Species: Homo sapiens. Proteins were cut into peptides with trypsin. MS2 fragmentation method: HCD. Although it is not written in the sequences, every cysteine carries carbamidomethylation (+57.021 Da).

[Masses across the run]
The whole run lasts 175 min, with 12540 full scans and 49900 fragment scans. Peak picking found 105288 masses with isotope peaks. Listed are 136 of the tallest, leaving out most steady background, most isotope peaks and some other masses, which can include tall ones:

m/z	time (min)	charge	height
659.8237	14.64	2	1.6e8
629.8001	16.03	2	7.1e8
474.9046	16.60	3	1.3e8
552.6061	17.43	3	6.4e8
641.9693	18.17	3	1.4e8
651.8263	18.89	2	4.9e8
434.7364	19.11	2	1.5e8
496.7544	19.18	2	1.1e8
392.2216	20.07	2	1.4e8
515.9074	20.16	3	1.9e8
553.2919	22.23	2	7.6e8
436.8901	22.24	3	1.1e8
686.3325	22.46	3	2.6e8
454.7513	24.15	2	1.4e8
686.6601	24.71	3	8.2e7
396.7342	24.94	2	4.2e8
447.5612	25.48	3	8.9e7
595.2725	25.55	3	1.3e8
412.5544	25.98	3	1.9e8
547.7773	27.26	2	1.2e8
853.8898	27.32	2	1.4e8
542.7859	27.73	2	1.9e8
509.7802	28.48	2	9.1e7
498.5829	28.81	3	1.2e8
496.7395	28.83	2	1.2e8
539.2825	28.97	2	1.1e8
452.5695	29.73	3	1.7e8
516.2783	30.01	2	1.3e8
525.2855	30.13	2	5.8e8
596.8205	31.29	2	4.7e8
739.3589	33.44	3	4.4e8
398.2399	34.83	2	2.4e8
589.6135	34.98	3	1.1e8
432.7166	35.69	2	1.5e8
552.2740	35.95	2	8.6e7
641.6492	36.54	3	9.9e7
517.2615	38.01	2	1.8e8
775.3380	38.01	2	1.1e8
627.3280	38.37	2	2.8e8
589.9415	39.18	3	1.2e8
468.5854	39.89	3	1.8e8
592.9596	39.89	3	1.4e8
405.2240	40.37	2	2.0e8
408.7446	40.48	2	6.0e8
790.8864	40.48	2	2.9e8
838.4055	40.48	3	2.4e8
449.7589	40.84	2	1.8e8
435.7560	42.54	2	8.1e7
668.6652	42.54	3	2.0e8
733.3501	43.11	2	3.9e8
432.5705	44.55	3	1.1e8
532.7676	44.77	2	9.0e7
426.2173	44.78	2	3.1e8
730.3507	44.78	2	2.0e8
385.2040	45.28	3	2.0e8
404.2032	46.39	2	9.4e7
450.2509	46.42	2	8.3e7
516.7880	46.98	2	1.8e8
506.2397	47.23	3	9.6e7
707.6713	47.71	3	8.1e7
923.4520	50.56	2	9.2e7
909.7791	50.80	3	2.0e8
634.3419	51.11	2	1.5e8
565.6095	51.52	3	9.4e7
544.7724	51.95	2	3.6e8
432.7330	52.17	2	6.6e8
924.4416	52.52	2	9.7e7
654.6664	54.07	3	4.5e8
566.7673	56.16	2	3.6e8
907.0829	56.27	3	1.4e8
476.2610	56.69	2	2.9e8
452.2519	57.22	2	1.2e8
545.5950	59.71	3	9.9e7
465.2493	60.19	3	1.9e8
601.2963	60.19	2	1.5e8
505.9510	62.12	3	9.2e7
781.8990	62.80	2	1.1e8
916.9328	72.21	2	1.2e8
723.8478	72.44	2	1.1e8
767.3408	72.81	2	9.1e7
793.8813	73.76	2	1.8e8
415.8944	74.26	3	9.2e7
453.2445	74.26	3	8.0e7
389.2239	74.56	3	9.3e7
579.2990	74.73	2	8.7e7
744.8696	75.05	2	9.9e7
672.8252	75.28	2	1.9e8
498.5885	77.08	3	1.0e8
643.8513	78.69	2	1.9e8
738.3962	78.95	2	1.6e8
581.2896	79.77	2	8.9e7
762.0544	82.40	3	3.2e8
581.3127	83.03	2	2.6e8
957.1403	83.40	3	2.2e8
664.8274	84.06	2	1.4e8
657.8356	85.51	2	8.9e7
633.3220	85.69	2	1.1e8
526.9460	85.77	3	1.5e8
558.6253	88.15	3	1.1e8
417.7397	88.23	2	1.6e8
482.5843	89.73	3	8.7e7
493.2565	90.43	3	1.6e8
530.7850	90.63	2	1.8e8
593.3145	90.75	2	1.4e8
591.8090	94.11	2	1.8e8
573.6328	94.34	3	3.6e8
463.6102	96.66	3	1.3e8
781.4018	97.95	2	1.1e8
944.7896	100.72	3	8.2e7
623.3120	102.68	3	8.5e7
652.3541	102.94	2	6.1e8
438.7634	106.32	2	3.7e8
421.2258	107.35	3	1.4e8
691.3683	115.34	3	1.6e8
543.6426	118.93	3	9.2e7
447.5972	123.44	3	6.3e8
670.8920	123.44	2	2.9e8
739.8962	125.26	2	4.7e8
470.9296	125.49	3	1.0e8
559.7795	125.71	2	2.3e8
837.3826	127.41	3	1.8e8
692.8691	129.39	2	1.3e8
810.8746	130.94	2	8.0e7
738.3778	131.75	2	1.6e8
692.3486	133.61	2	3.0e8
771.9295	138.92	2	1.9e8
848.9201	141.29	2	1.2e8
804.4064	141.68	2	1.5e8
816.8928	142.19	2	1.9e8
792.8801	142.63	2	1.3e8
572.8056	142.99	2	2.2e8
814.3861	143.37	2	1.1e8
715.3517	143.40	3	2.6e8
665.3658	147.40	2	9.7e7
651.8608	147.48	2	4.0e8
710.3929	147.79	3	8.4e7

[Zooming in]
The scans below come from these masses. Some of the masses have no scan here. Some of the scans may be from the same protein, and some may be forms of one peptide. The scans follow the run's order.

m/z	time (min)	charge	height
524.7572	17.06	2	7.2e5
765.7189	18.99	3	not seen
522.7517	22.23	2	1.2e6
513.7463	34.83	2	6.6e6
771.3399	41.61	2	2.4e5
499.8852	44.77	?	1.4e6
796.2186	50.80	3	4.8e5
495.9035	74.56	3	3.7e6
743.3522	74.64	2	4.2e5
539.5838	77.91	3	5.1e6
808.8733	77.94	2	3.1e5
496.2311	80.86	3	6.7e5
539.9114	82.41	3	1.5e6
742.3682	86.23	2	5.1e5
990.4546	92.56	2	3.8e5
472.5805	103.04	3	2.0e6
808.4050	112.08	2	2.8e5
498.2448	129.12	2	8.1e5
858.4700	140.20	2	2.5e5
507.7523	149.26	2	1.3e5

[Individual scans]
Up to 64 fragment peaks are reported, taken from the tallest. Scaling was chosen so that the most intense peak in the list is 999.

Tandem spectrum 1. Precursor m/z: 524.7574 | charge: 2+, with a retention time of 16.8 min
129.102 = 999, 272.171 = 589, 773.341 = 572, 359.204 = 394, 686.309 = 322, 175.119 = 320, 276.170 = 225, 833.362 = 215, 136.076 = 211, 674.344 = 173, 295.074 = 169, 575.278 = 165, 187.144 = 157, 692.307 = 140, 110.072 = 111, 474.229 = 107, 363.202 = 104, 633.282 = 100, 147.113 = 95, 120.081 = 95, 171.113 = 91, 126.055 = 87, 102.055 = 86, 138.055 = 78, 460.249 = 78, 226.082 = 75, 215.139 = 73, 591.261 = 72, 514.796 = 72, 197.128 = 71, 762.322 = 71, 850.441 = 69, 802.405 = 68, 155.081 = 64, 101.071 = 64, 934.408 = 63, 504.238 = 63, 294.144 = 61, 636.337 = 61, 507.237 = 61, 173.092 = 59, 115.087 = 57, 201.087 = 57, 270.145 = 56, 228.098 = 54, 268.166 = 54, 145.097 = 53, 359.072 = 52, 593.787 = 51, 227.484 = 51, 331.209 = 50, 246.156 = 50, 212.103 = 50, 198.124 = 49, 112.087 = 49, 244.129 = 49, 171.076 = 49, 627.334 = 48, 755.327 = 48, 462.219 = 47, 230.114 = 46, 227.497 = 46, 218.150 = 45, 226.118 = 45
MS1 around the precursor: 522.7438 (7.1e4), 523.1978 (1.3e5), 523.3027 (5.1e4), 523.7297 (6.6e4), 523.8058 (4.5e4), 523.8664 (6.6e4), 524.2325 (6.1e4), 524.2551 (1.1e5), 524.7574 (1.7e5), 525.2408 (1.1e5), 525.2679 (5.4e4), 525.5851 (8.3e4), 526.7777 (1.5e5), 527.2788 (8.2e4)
Best hit: FKSPDDPSR
How sure: 99%
Could also be: n/a
From: Alpha-enolase (ENO1, P06733)
Marked peaks:
773.341  y7
359.204  y3
686.309  y6
175.119  y1
276.170  b2
575.278  b5
474.229  y4
363.202  b3
120.081  immonium F
112.087  immonium R-NH3
755.327  y7-H2O

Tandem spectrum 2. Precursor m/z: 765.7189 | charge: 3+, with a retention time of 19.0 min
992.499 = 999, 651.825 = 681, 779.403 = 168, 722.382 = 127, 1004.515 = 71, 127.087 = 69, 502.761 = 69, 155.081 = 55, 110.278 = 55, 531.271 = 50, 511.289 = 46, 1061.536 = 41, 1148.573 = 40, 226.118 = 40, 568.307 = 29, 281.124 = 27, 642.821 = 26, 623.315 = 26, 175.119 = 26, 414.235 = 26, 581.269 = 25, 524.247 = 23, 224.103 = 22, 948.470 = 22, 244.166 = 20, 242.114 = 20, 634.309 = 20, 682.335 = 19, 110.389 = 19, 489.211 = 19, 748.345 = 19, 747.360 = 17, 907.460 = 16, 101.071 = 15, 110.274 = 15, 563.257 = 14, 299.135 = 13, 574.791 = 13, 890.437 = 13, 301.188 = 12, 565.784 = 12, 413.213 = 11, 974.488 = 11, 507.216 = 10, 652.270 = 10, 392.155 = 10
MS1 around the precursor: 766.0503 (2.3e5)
Best hit: unidentified

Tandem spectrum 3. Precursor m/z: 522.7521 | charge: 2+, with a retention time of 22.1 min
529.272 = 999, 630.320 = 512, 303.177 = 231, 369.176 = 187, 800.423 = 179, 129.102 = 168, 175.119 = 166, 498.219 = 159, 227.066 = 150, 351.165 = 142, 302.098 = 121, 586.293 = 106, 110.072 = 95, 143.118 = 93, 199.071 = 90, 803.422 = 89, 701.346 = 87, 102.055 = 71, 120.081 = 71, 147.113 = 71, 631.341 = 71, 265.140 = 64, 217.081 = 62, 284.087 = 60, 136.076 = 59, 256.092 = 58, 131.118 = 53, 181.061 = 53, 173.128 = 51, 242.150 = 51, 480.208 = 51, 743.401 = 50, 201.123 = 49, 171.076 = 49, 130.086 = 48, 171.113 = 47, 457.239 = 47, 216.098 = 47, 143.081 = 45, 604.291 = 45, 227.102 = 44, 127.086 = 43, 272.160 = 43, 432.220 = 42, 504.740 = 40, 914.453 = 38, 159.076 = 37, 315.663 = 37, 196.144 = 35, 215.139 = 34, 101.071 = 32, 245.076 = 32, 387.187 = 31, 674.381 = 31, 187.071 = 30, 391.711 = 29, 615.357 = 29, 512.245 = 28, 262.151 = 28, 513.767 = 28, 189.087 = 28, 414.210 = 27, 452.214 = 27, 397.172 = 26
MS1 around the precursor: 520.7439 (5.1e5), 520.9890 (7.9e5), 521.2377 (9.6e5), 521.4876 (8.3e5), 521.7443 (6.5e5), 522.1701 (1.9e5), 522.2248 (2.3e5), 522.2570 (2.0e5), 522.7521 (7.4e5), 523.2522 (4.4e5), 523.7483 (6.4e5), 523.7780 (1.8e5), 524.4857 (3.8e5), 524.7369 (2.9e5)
Best hit: EDGLTPEQR
How sure: 99%
Could also be: n/a
From: Visinin-like protein 1 (VSNL1, P62760)
Marked peaks:
529.272  y4
630.320  y5
303.177  y2
800.423  y7
175.119  y1
498.219  b5-H2O
227.066  b2-H2O
302.098  b3
143.118  int. GL-CO
102.055  a1
265.140  y4++
217.081  a2
284.087  b3-H2O
743.401  y6
171.113  int. GL
227.102  int. PE
272.160  int. GLT
432.220  y3
315.663  y5++
215.139  int. LT
101.071  immonium Q
245.076  b2
387.187  int. DGLT
391.711  y7-H2O++
512.245  y4-NH3
414.210  y3-H2O
397.172  b4-H2O

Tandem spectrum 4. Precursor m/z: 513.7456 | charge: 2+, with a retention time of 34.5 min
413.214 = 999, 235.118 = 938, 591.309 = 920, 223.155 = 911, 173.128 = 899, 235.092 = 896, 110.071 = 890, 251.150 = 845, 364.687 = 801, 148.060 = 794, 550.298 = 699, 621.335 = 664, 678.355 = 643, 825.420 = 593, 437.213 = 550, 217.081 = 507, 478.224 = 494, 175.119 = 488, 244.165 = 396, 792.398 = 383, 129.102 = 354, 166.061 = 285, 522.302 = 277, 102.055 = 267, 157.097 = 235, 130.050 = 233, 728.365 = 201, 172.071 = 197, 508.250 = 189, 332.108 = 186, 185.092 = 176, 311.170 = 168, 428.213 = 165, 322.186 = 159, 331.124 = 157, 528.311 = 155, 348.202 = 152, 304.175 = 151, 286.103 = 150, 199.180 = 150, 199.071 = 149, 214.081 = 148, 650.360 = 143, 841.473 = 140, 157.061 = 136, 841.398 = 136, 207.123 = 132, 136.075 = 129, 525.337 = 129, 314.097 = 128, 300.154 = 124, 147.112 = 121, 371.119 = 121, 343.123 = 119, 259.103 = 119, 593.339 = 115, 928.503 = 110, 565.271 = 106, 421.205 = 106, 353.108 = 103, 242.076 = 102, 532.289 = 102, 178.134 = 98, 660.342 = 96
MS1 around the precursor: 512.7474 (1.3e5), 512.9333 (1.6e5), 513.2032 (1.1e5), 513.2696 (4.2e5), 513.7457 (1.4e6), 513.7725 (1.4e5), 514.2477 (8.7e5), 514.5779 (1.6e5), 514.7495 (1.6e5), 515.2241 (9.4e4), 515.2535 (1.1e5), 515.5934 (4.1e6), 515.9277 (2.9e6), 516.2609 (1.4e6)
Best hit: HIADLAGNSE
How sure: 99%
Could also be: n/a
From: Alpha-enolase (ENO1, P06733)
Marked peaks:
223.155  a2
235.092  y2
110.071  immonium H
251.150  b2
148.060  y1
550.298  b5
621.335  b6
678.355  b7
437.213  b4
217.081  y2-H2O
792.398  b8
522.302  a5
102.055  immonium E
130.050  y1-H2O
172.071  int. GN
332.108  y3-NH3
311.170  b6++
322.186  b3
331.124  y3-H2O
304.175  b3-H2O
650.360  a7
300.154  int. IAD
259.103  int. GNS
593.339  a6
532.289  b5-H2O
660.342  b7-H2O

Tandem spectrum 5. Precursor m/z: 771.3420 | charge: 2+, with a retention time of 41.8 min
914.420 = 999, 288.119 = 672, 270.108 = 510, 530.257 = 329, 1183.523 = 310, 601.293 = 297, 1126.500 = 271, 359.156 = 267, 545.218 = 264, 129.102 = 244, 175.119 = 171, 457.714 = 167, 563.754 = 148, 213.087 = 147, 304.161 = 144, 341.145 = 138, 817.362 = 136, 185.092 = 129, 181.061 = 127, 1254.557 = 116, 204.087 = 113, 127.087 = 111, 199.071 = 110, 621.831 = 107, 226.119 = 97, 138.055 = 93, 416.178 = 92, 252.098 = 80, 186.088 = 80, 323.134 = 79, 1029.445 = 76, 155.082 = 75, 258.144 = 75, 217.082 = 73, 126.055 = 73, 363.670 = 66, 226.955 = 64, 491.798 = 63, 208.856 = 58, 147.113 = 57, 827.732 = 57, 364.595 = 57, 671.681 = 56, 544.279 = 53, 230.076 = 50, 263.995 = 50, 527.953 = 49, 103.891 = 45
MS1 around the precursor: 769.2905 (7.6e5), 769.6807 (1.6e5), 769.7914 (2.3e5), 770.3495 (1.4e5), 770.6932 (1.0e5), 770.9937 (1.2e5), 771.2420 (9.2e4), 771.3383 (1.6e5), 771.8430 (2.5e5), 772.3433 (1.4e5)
Best hit: (+42.01)-SSAAGPDPSEAPEER
How sure: 99%
Could also be: n/a
From: Isoform 2 of YjeF N-terminal domain-containing protein 3 (YJEFN3, A6XGL0-2) (or a close relative)
Marked peaks:
914.420  y8
288.119  b3
270.108  b3-H2O
530.257  y4
1183.523  y11
601.293  y5
1126.500  y10
359.156  b4
175.119  y1
457.714  y8++
563.754  y10++
213.087  int. PD
304.161  y2
341.145  b4-H2O
817.362  y7
185.092  int. PS
1254.557  y12
127.087  int. GP-CO
199.071  b2-H2O
226.119  int. AGP
416.178  b5
1029.445  y9
155.082  int. GP
217.082  b2

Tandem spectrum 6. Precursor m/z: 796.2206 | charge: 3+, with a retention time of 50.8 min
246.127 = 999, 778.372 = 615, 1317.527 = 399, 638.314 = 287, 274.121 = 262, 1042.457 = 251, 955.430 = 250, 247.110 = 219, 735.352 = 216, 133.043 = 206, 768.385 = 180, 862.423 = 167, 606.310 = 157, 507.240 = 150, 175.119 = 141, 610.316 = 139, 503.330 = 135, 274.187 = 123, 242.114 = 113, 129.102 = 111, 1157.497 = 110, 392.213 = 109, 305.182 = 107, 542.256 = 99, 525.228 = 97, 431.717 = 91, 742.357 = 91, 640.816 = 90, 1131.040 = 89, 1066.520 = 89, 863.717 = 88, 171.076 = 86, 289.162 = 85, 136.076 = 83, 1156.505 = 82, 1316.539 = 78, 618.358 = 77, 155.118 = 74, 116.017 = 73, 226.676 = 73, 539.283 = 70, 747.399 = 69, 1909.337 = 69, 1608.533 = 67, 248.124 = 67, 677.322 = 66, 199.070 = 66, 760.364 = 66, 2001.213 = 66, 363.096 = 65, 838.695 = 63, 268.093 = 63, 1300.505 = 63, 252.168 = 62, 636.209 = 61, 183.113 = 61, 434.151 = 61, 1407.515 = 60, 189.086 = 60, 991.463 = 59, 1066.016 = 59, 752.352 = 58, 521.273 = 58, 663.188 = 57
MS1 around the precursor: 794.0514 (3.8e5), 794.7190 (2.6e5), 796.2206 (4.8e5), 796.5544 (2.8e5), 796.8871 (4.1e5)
Best hit: not identified

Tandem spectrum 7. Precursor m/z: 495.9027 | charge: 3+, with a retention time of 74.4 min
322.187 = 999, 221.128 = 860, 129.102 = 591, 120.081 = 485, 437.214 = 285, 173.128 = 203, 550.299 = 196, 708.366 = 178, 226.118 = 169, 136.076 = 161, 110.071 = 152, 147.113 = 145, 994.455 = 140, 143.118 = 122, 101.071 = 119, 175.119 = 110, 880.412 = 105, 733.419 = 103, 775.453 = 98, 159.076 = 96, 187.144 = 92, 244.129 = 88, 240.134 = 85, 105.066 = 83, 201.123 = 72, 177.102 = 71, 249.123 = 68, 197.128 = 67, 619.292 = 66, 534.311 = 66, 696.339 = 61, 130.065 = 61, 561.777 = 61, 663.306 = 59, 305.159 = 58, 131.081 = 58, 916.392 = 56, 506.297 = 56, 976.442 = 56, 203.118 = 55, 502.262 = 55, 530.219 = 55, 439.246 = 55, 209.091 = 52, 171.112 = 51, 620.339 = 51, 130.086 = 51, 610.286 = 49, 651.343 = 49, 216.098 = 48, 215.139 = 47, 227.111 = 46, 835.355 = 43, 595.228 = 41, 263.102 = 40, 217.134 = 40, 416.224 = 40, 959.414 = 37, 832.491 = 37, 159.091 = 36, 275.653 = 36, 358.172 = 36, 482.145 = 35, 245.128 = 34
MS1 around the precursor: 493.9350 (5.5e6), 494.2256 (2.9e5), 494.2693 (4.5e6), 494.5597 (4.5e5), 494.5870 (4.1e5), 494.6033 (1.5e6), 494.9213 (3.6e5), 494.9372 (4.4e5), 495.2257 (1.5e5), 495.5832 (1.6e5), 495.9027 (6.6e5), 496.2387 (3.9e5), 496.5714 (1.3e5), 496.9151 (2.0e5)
Best hit: TFDKNGDGTIDFR
How sure: 99%
Could also be: n/a
From: Visinin-like protein 1 (VSNL1, P62760) (or a close relative)
Marked peaks:
322.187  y2
221.128  a2
120.081  immonium F
437.214  y3
550.299  y4
708.366  y6
994.455  y9
175.119  y1
880.412  y8
159.076  int. GT
187.144  int. TI-CO
244.129  int. DK
249.123  b2
197.128  int. TI-H2O
619.292  y11++
561.777  y10++
663.306  b6
305.159  y2-NH3
131.081  int. GT-CO
976.442  y9-H2O
610.286  y11-H2O++
651.343  y5
215.139  int. TI
835.355  b8
263.102  int. FD
275.653  y4++
358.172  int. DKN

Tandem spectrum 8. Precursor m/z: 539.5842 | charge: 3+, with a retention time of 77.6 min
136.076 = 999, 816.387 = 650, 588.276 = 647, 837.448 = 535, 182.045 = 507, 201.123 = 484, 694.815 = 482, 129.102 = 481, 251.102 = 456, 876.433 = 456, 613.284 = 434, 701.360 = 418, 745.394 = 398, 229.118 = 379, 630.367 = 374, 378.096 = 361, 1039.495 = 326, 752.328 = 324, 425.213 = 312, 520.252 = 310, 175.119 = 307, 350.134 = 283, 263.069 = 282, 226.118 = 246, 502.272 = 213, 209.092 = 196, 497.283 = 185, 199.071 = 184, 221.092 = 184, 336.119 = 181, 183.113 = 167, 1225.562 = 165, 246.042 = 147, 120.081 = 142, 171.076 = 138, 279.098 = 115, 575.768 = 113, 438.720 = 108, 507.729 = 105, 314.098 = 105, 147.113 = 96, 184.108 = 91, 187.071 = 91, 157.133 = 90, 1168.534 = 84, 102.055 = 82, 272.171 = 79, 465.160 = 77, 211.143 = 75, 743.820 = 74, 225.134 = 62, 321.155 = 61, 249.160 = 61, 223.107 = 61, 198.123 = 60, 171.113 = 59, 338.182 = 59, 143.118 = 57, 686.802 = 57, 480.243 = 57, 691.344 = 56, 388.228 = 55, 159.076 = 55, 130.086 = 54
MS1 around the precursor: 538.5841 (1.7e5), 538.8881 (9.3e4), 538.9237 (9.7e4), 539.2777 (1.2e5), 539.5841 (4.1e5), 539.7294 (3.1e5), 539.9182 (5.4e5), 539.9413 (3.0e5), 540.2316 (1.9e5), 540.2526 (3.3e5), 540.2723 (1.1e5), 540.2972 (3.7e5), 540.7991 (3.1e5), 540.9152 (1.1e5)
Best hit: IDYGEYMDKNNVR
How sure: 99%
Could also be: n/a
From: Single-stranded DNA-binding protein, mitochondrial (SSBP1, Q04837)
Marked peaks:
136.076  immonium Y
201.123  a2
694.815  y11++
251.102  int. DY-CO
876.433  y7
613.284  y10++
745.394  y6
229.118  b2
630.367  y5
1039.495  y8
752.328  y12++
520.252  y8++
175.119  y1
350.134  int. YGE
502.272  y4
221.092  int. YG
336.119  int. DYG
1225.562  y10
279.098  int. DY
575.768  y9-H2O++
438.720  y7++
187.071  int. GE
1168.534  y9
102.055  immonium E
465.160  int. DYGE
743.820  y12-NH3++
388.228  y3
159.076  int. GE-CO
Probably co-isolated: DM(+15.99)DLYSYR (2+, m/z 539.73): b2 263.069, y2 338.182, b3 378.096, y3 425.213, y4 588.276, y5 701.360, y6 816.387

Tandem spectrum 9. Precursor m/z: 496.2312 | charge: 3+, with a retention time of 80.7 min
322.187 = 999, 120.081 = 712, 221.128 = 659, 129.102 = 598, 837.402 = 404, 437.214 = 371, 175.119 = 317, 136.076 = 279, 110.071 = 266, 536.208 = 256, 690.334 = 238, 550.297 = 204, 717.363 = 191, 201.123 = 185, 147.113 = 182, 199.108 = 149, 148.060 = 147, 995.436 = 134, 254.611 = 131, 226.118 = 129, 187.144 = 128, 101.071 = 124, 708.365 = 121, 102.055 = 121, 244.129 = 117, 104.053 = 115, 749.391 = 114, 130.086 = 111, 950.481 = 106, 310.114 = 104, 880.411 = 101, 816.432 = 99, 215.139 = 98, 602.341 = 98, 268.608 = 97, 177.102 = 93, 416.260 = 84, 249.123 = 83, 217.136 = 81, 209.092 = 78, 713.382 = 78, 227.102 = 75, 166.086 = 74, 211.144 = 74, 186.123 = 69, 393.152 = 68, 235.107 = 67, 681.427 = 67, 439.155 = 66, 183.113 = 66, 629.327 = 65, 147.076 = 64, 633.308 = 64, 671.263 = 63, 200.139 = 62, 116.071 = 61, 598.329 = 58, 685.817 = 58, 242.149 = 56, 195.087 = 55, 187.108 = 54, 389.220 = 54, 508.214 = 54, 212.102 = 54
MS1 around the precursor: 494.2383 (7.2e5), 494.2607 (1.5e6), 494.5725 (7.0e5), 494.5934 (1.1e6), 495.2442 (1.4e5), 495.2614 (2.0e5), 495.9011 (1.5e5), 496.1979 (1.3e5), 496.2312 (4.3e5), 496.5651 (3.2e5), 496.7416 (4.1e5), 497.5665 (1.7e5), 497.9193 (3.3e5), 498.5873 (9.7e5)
Compared with scan 7, this peptide measures about 0.99 Da heavier. Shared peaks include that scan's b2, y1, y2, y3, y4, y6 and y8. Moved by the same mass: scan 7's y9 to 995.436.
Best hit: TFDKN(+0.98)GDGTIDFR
How sure: 98%
Could also be: n/a
From: Visinin-like protein 1 (VSNL1, P62760) (or a close relative)
Marked peaks:
322.187  y2
120.081  immonium F
221.128  a2
437.214  y3
175.119  y1
550.297  y4
995.436  y9
708.365  y6
880.411  y8
249.123  b2

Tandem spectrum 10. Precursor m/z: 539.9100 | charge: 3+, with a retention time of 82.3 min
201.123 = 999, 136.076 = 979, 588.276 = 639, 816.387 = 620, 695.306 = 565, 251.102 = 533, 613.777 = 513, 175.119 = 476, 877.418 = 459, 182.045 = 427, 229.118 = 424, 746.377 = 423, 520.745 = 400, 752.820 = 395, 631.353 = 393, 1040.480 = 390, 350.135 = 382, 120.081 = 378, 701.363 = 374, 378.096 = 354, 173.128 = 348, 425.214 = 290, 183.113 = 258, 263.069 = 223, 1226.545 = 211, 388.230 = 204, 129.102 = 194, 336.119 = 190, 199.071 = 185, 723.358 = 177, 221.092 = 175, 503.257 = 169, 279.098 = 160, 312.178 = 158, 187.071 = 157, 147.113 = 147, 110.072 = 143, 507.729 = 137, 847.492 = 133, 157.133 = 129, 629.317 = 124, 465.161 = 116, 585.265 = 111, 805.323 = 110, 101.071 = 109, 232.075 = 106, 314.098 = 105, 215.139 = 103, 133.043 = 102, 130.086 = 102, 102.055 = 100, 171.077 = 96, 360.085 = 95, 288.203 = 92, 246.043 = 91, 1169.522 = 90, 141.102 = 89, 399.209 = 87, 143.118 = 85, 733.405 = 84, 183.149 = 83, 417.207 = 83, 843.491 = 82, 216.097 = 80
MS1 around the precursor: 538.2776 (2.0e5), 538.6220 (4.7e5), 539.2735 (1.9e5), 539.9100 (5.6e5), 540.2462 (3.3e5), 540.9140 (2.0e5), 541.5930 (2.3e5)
Against scan 8, the neutral mass is about 0.98 Da heavier. Recurring here: scan 8's b2, y1 and y3. Moved by the same mass: that scan's y4 to 503.257, y5 to 631.353, y6 to 746.377, y7 to 877.418, y8 to 1040.480.
Best hit: IDYGEYMDKN(+0.98)NVR
How sure: 98%
Could also be: n/a
From: Single-stranded DNA-binding protein, mitochondrial (SSBP1, Q04837)
Marked peaks:
201.123  a2
136.076  immonium Y
695.306  y11++
251.102  int. DY-CO
613.777  y10++
175.119  y1
877.418  y7
229.118  b2
746.377  y6
520.745  y8++
752.820  y12++
631.353  y5
1040.480  y8
350.135  int. YGE
1226.545  y10
388.230  y3
336.119  int. DYG
221.092  int. YG
503.257  y4
279.098  int. DY
187.071  int. GE
465.161  int. DYGE
585.265  y9++
102.055  immonium E
1169.522  y9

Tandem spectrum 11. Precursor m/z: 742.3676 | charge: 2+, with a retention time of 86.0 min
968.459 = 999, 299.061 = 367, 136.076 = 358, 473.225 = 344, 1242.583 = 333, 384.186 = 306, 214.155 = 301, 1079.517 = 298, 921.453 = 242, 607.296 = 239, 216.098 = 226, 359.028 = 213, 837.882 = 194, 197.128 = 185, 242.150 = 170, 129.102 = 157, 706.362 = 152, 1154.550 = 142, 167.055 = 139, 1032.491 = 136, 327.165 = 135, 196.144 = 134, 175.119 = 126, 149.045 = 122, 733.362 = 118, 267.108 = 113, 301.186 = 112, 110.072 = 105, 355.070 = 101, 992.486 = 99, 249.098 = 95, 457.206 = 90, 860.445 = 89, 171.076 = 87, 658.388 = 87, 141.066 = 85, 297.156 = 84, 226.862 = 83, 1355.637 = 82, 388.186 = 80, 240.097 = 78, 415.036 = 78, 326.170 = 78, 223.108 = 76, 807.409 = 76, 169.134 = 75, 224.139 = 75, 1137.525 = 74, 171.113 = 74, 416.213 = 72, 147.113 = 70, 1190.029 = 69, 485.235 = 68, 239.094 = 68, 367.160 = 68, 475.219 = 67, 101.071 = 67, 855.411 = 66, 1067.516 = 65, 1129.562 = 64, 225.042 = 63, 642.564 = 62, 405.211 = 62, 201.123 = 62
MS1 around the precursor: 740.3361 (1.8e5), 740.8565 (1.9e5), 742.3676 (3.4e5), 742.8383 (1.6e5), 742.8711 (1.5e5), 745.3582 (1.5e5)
Best hit: QLYSANTVGNFNR
How sure: 99%
Could also be: n/a
From: A-type potassium channel modulatory protein DPP6 (DPP6, P42658)
Marked peaks:
136.076  immonium Y
1242.583  y11
214.155  a2
1079.517  y10
921.453  y8
607.296  y5
242.150  b2
706.362  y6
175.119  y1
733.362  parent-H2O++
992.486  y9
388.186  b3-NH3
807.409  y7
224.139  b2-H2O
475.219  b4-NH3
101.071  a1
405.211  b3

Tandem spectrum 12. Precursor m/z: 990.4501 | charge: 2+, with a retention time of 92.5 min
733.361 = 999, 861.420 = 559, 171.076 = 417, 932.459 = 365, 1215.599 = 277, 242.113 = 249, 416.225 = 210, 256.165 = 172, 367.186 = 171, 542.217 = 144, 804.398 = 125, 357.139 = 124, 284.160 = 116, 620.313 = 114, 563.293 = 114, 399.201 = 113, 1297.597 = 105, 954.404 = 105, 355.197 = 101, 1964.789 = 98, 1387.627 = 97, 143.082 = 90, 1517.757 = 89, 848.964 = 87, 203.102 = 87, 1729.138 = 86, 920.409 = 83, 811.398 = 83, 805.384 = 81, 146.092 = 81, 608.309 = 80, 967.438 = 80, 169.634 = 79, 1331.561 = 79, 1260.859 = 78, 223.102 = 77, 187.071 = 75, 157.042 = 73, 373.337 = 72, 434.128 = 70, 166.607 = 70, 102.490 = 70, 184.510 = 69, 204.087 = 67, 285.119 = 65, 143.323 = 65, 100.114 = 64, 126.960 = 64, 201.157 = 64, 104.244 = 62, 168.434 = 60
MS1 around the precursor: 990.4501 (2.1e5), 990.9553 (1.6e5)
Best hit: unidentified

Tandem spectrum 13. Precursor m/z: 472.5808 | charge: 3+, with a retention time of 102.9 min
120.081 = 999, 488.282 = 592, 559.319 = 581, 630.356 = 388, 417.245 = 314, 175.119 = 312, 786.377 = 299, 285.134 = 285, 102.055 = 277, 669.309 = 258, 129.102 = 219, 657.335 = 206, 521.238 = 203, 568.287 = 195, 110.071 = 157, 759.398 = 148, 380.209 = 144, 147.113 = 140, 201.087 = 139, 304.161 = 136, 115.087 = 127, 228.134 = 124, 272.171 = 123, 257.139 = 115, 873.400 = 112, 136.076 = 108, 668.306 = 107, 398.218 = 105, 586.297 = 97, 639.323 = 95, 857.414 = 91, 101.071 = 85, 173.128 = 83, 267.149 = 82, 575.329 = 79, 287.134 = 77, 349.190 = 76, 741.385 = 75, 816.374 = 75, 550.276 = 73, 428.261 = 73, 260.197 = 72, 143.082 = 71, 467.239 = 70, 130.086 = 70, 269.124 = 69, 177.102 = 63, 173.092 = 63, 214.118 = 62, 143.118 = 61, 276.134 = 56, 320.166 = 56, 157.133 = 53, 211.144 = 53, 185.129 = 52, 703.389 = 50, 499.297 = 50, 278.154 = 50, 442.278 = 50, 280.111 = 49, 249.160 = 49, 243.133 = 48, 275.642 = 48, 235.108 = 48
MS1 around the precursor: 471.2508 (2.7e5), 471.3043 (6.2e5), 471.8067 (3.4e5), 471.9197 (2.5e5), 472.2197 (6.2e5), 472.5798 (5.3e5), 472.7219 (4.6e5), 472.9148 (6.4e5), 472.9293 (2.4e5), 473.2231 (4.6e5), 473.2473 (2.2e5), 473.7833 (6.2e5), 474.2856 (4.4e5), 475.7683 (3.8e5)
Best hit: HFLSTAEAAALER
How sure: 99%
Could also be: n/a
From: Isoform 2 of YjeF N-terminal domain-containing protein 3 (YJEFN3, A6XGL0-2)
Marked peaks:
120.081  immonium F
488.282  y4
559.319  y5
630.356  y6
417.245  y3
175.119  y1
786.377  b7
285.134  b2
102.055  immonium E
657.335  b6
568.287  b5-H2O
110.071  immonium H
759.398  y7
201.087  int. AE
304.161  y2
115.087  int. AA-CO
257.139  a2
398.218  b3
586.297  b5
639.323  b6-H2O
857.414  b8
287.134  y2-NH3
741.385  y7-H2O
143.082  int. AA
467.239  b4-H2O
173.092  int. TA
214.118  int. AAA
320.166  b6-H2O++
157.133  int. AL-CO
185.129  int. AL
243.133  int. LE
Probably co-isolated: AGFFGDAMK (2+, m/z 472.22): y1 147.113, b3 276.134, y2 278.154, y3 349.190, y5 521.238, y6 668.306

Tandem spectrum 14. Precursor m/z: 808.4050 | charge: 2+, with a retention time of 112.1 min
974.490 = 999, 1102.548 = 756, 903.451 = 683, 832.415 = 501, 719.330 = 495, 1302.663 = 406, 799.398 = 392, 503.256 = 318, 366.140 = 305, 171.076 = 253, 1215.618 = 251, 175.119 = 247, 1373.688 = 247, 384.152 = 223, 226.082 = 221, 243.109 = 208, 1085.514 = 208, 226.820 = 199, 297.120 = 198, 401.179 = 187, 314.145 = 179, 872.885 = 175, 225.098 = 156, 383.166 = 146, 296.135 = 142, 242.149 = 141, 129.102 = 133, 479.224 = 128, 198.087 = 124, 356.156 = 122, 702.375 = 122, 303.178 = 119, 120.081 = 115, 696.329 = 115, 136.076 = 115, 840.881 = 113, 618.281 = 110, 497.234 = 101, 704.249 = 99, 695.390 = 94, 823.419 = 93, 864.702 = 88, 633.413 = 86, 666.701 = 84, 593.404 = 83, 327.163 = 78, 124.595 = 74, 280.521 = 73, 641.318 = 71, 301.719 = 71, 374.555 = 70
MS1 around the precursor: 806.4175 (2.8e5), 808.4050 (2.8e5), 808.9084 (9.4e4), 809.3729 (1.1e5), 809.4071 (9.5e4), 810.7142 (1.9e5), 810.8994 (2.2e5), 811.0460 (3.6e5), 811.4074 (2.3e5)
Best hit: QNASLQAAITDAEQR
How sure: 99%
Could also be: n/a
From: Keratin, type II cytoskeletal 78 (KRT78, Q8N1N4) (or a close relative), a common contaminant
Marked peaks:
974.490  y9
1102.548  y10
903.451  y8
832.415  y7
719.330  y6
1302.663  y12
799.398  parent-H2O++
503.256  y4
175.119  y1
1373.688  y13
384.152  b4-NH3
226.082  b2-NH3
243.109  b2
1085.514  y10-NH3
297.120  b3-NH3
401.179  b4
314.145  b3
225.098  b2-H2O
383.166  b4-H2O
296.135  b3-H2O
242.149  int. LQ
303.178  y2
696.329  b7-NH3
618.281  y5
497.234  b5-NH3

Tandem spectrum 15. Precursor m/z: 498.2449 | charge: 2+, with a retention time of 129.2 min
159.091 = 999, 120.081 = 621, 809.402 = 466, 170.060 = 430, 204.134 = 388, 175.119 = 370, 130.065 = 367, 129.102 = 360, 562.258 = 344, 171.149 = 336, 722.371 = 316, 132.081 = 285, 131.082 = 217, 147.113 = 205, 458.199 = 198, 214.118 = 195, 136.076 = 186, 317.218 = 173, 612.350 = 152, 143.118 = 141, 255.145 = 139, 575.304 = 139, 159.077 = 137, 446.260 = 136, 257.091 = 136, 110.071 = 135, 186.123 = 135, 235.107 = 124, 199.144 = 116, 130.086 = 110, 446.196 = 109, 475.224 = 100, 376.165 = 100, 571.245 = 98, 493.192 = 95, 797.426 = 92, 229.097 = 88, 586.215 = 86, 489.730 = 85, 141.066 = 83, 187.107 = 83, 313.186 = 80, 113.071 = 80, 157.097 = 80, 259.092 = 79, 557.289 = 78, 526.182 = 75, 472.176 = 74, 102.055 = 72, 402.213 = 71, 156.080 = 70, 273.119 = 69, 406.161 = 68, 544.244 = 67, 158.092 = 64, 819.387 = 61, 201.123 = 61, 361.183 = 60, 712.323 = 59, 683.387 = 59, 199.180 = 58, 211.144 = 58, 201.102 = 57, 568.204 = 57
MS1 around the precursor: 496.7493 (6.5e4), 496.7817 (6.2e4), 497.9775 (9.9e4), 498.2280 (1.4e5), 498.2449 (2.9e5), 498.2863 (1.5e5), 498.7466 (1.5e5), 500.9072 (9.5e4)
Best hit: WSFEELGK
How sure: 99%
Could also be: n/a
From: Acyl-coenzyme A synthetase ACSM5, mitochondrial (ACSM5, Q6NUN0)
Marked peaks:
159.091  immonium W
120.081  immonium F
809.402  y7
204.134  y2
129.102  y1-H2O
722.371  y6
147.113  y1
317.218  y3
575.304  y5
446.260  y4
186.123  y2-H2O
130.086  y1-NH3
493.192  int. SFEE
489.730  parent-NH3++
187.107  y2-NH3
557.289  y5-H2O
102.055  immonium E
406.161  int. FEE

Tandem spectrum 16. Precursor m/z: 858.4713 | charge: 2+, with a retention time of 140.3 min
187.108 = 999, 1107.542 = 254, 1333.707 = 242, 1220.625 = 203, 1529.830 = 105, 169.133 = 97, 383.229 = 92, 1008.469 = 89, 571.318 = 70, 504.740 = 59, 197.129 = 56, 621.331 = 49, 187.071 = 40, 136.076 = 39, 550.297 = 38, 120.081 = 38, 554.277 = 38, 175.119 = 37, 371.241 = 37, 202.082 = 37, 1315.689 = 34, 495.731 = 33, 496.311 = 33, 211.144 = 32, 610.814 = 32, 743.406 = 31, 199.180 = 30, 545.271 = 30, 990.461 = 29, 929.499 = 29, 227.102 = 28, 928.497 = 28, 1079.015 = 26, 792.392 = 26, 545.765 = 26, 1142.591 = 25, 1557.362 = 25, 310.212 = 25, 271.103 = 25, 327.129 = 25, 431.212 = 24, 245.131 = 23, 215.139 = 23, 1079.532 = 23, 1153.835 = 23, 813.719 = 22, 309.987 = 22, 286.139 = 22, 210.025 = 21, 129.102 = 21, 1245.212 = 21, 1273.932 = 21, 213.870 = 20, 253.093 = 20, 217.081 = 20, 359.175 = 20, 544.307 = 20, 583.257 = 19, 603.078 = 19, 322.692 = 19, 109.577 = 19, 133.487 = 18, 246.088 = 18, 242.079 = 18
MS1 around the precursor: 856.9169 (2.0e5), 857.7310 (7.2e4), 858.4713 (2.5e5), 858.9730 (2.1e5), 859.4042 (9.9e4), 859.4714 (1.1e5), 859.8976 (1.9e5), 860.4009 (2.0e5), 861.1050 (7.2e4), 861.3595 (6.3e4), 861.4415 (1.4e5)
Compared with scan 4, this peptide measures about 689.45 Da heavier. Recurring here: scan 4's b5, b6 and b8.
Best hit: HIADLAGNSEVILPVPA
How sure: 99%
Could also be: n/a
From: Alpha-enolase (ENO1, P06733)
Marked peaks:
187.108  y2
1107.542  b11
1333.707  b13
1220.625  b12
1529.830  b15
169.133  int. PV-CO
383.229  y4
1008.469  b10
504.740  b10++
197.129  int. PV
621.331  b6
187.071  int. AD
550.297  b5
554.277  b11++
202.082  int. NS
1315.689  b13-H2O
495.731  b10-H2O++
496.311  y5
211.144  int. LP
610.814  b12++
545.271  b11-H2O++
990.461  b10-H2O
792.392  b8
545.765  b11-NH3++
310.212  int. LPV
431.212  b9-H2O++
217.081  int. SE

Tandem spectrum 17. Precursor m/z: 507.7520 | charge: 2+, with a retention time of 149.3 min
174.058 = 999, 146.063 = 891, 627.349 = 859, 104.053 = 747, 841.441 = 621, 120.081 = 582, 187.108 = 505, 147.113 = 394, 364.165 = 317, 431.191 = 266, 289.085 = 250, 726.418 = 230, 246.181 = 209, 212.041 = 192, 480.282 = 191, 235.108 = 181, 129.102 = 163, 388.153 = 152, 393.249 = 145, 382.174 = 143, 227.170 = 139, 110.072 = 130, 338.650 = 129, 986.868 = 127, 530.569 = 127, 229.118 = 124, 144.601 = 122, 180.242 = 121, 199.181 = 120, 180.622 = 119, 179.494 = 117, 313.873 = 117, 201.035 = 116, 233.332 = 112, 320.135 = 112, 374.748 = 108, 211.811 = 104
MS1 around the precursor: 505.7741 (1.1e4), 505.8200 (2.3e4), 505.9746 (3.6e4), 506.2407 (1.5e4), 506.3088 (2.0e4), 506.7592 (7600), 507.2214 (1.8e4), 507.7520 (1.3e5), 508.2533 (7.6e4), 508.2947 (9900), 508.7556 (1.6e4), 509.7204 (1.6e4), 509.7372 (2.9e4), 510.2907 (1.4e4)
Best hit: (+42.01)-MDVFSFVK
How sure: 99%
Could also be: n/a
From: FERM and PDZ domain-containing protein 4 (FRMPD4, Q14CM0)
Marked peaks:
174.058  b1
146.063  a1
627.349  y5
104.053  immonium M
841.441  y7
120.081  immonium F
147.113  y1
364.165  int. FSF-H2O
289.085  b2
726.418  y6
246.181  y2
480.282  y4
235.108  int. FS
129.102  y1-H2O
388.153  b3
393.249  y3
382.174  int. FSF

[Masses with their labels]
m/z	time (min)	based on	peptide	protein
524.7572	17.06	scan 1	FKSPDDPSR	ENO1
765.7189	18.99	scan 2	unknown	-
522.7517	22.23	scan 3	EDGLTPEQR	VSNL1
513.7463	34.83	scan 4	HIADLAGNSE	ENO1
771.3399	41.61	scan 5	(+42.01)-SSAAGPDPSEAPEER	YJEFN3 (or a close relative)
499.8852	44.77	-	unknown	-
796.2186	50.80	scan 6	unknown	-
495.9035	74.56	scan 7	TFDKNGDGTIDFR	VSNL1 (or a close relative)
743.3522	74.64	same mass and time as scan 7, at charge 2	TFDKNGDGTIDFR	VSNL1 (or a close relative)
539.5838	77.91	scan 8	IDYGEYMDKNNVR	SSBP1
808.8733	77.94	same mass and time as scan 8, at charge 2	IDYGEYMDKNNVR	SSBP1
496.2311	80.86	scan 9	TFDKN(+0.98)GDGTIDFR	VSNL1 (or a close relative)
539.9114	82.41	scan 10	IDYGEYMDKN(+0.98)NVR	SSBP1
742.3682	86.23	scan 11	QLYSANTVGNFNR	DPP6
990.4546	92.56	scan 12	unknown	-
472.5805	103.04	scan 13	HFLSTAEAAALER	YJEFN3
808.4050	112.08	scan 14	QNASLQAAITDAEQR	KRT78 (or a close relative), a contaminant
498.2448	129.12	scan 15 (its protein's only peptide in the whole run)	WSFEELGK	ACSM5 (rests on one peptide)
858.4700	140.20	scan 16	HIADLAGNSEVILPVPA	ENO1
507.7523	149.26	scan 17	(+42.01)-MDVFSFVK	FRMPD4

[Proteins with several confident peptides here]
- Scans 1, 4 and 16: 3 peptides of Alpha-enolase (ENO1, P06733). These scans cover residues 133-149 and 261-269 of its 434 residues.
- Scans 3, 7 and 9: 2 peptides of Visinin-like protein 1 (VSNL1, P62760). These scans cover residues 71-83 and 142-150 of its 191 residues. 1 of the peptides could also come from a close relative.
- Scans 5 and 13: 2 peptides of Isoform 2 of YjeF N-terminal domain-containing protein 3 (YJEFN3, A6XGL0-2). These scans cover residues 2-29 of its 249 residues. 1 of the peptides could also come from a close relative.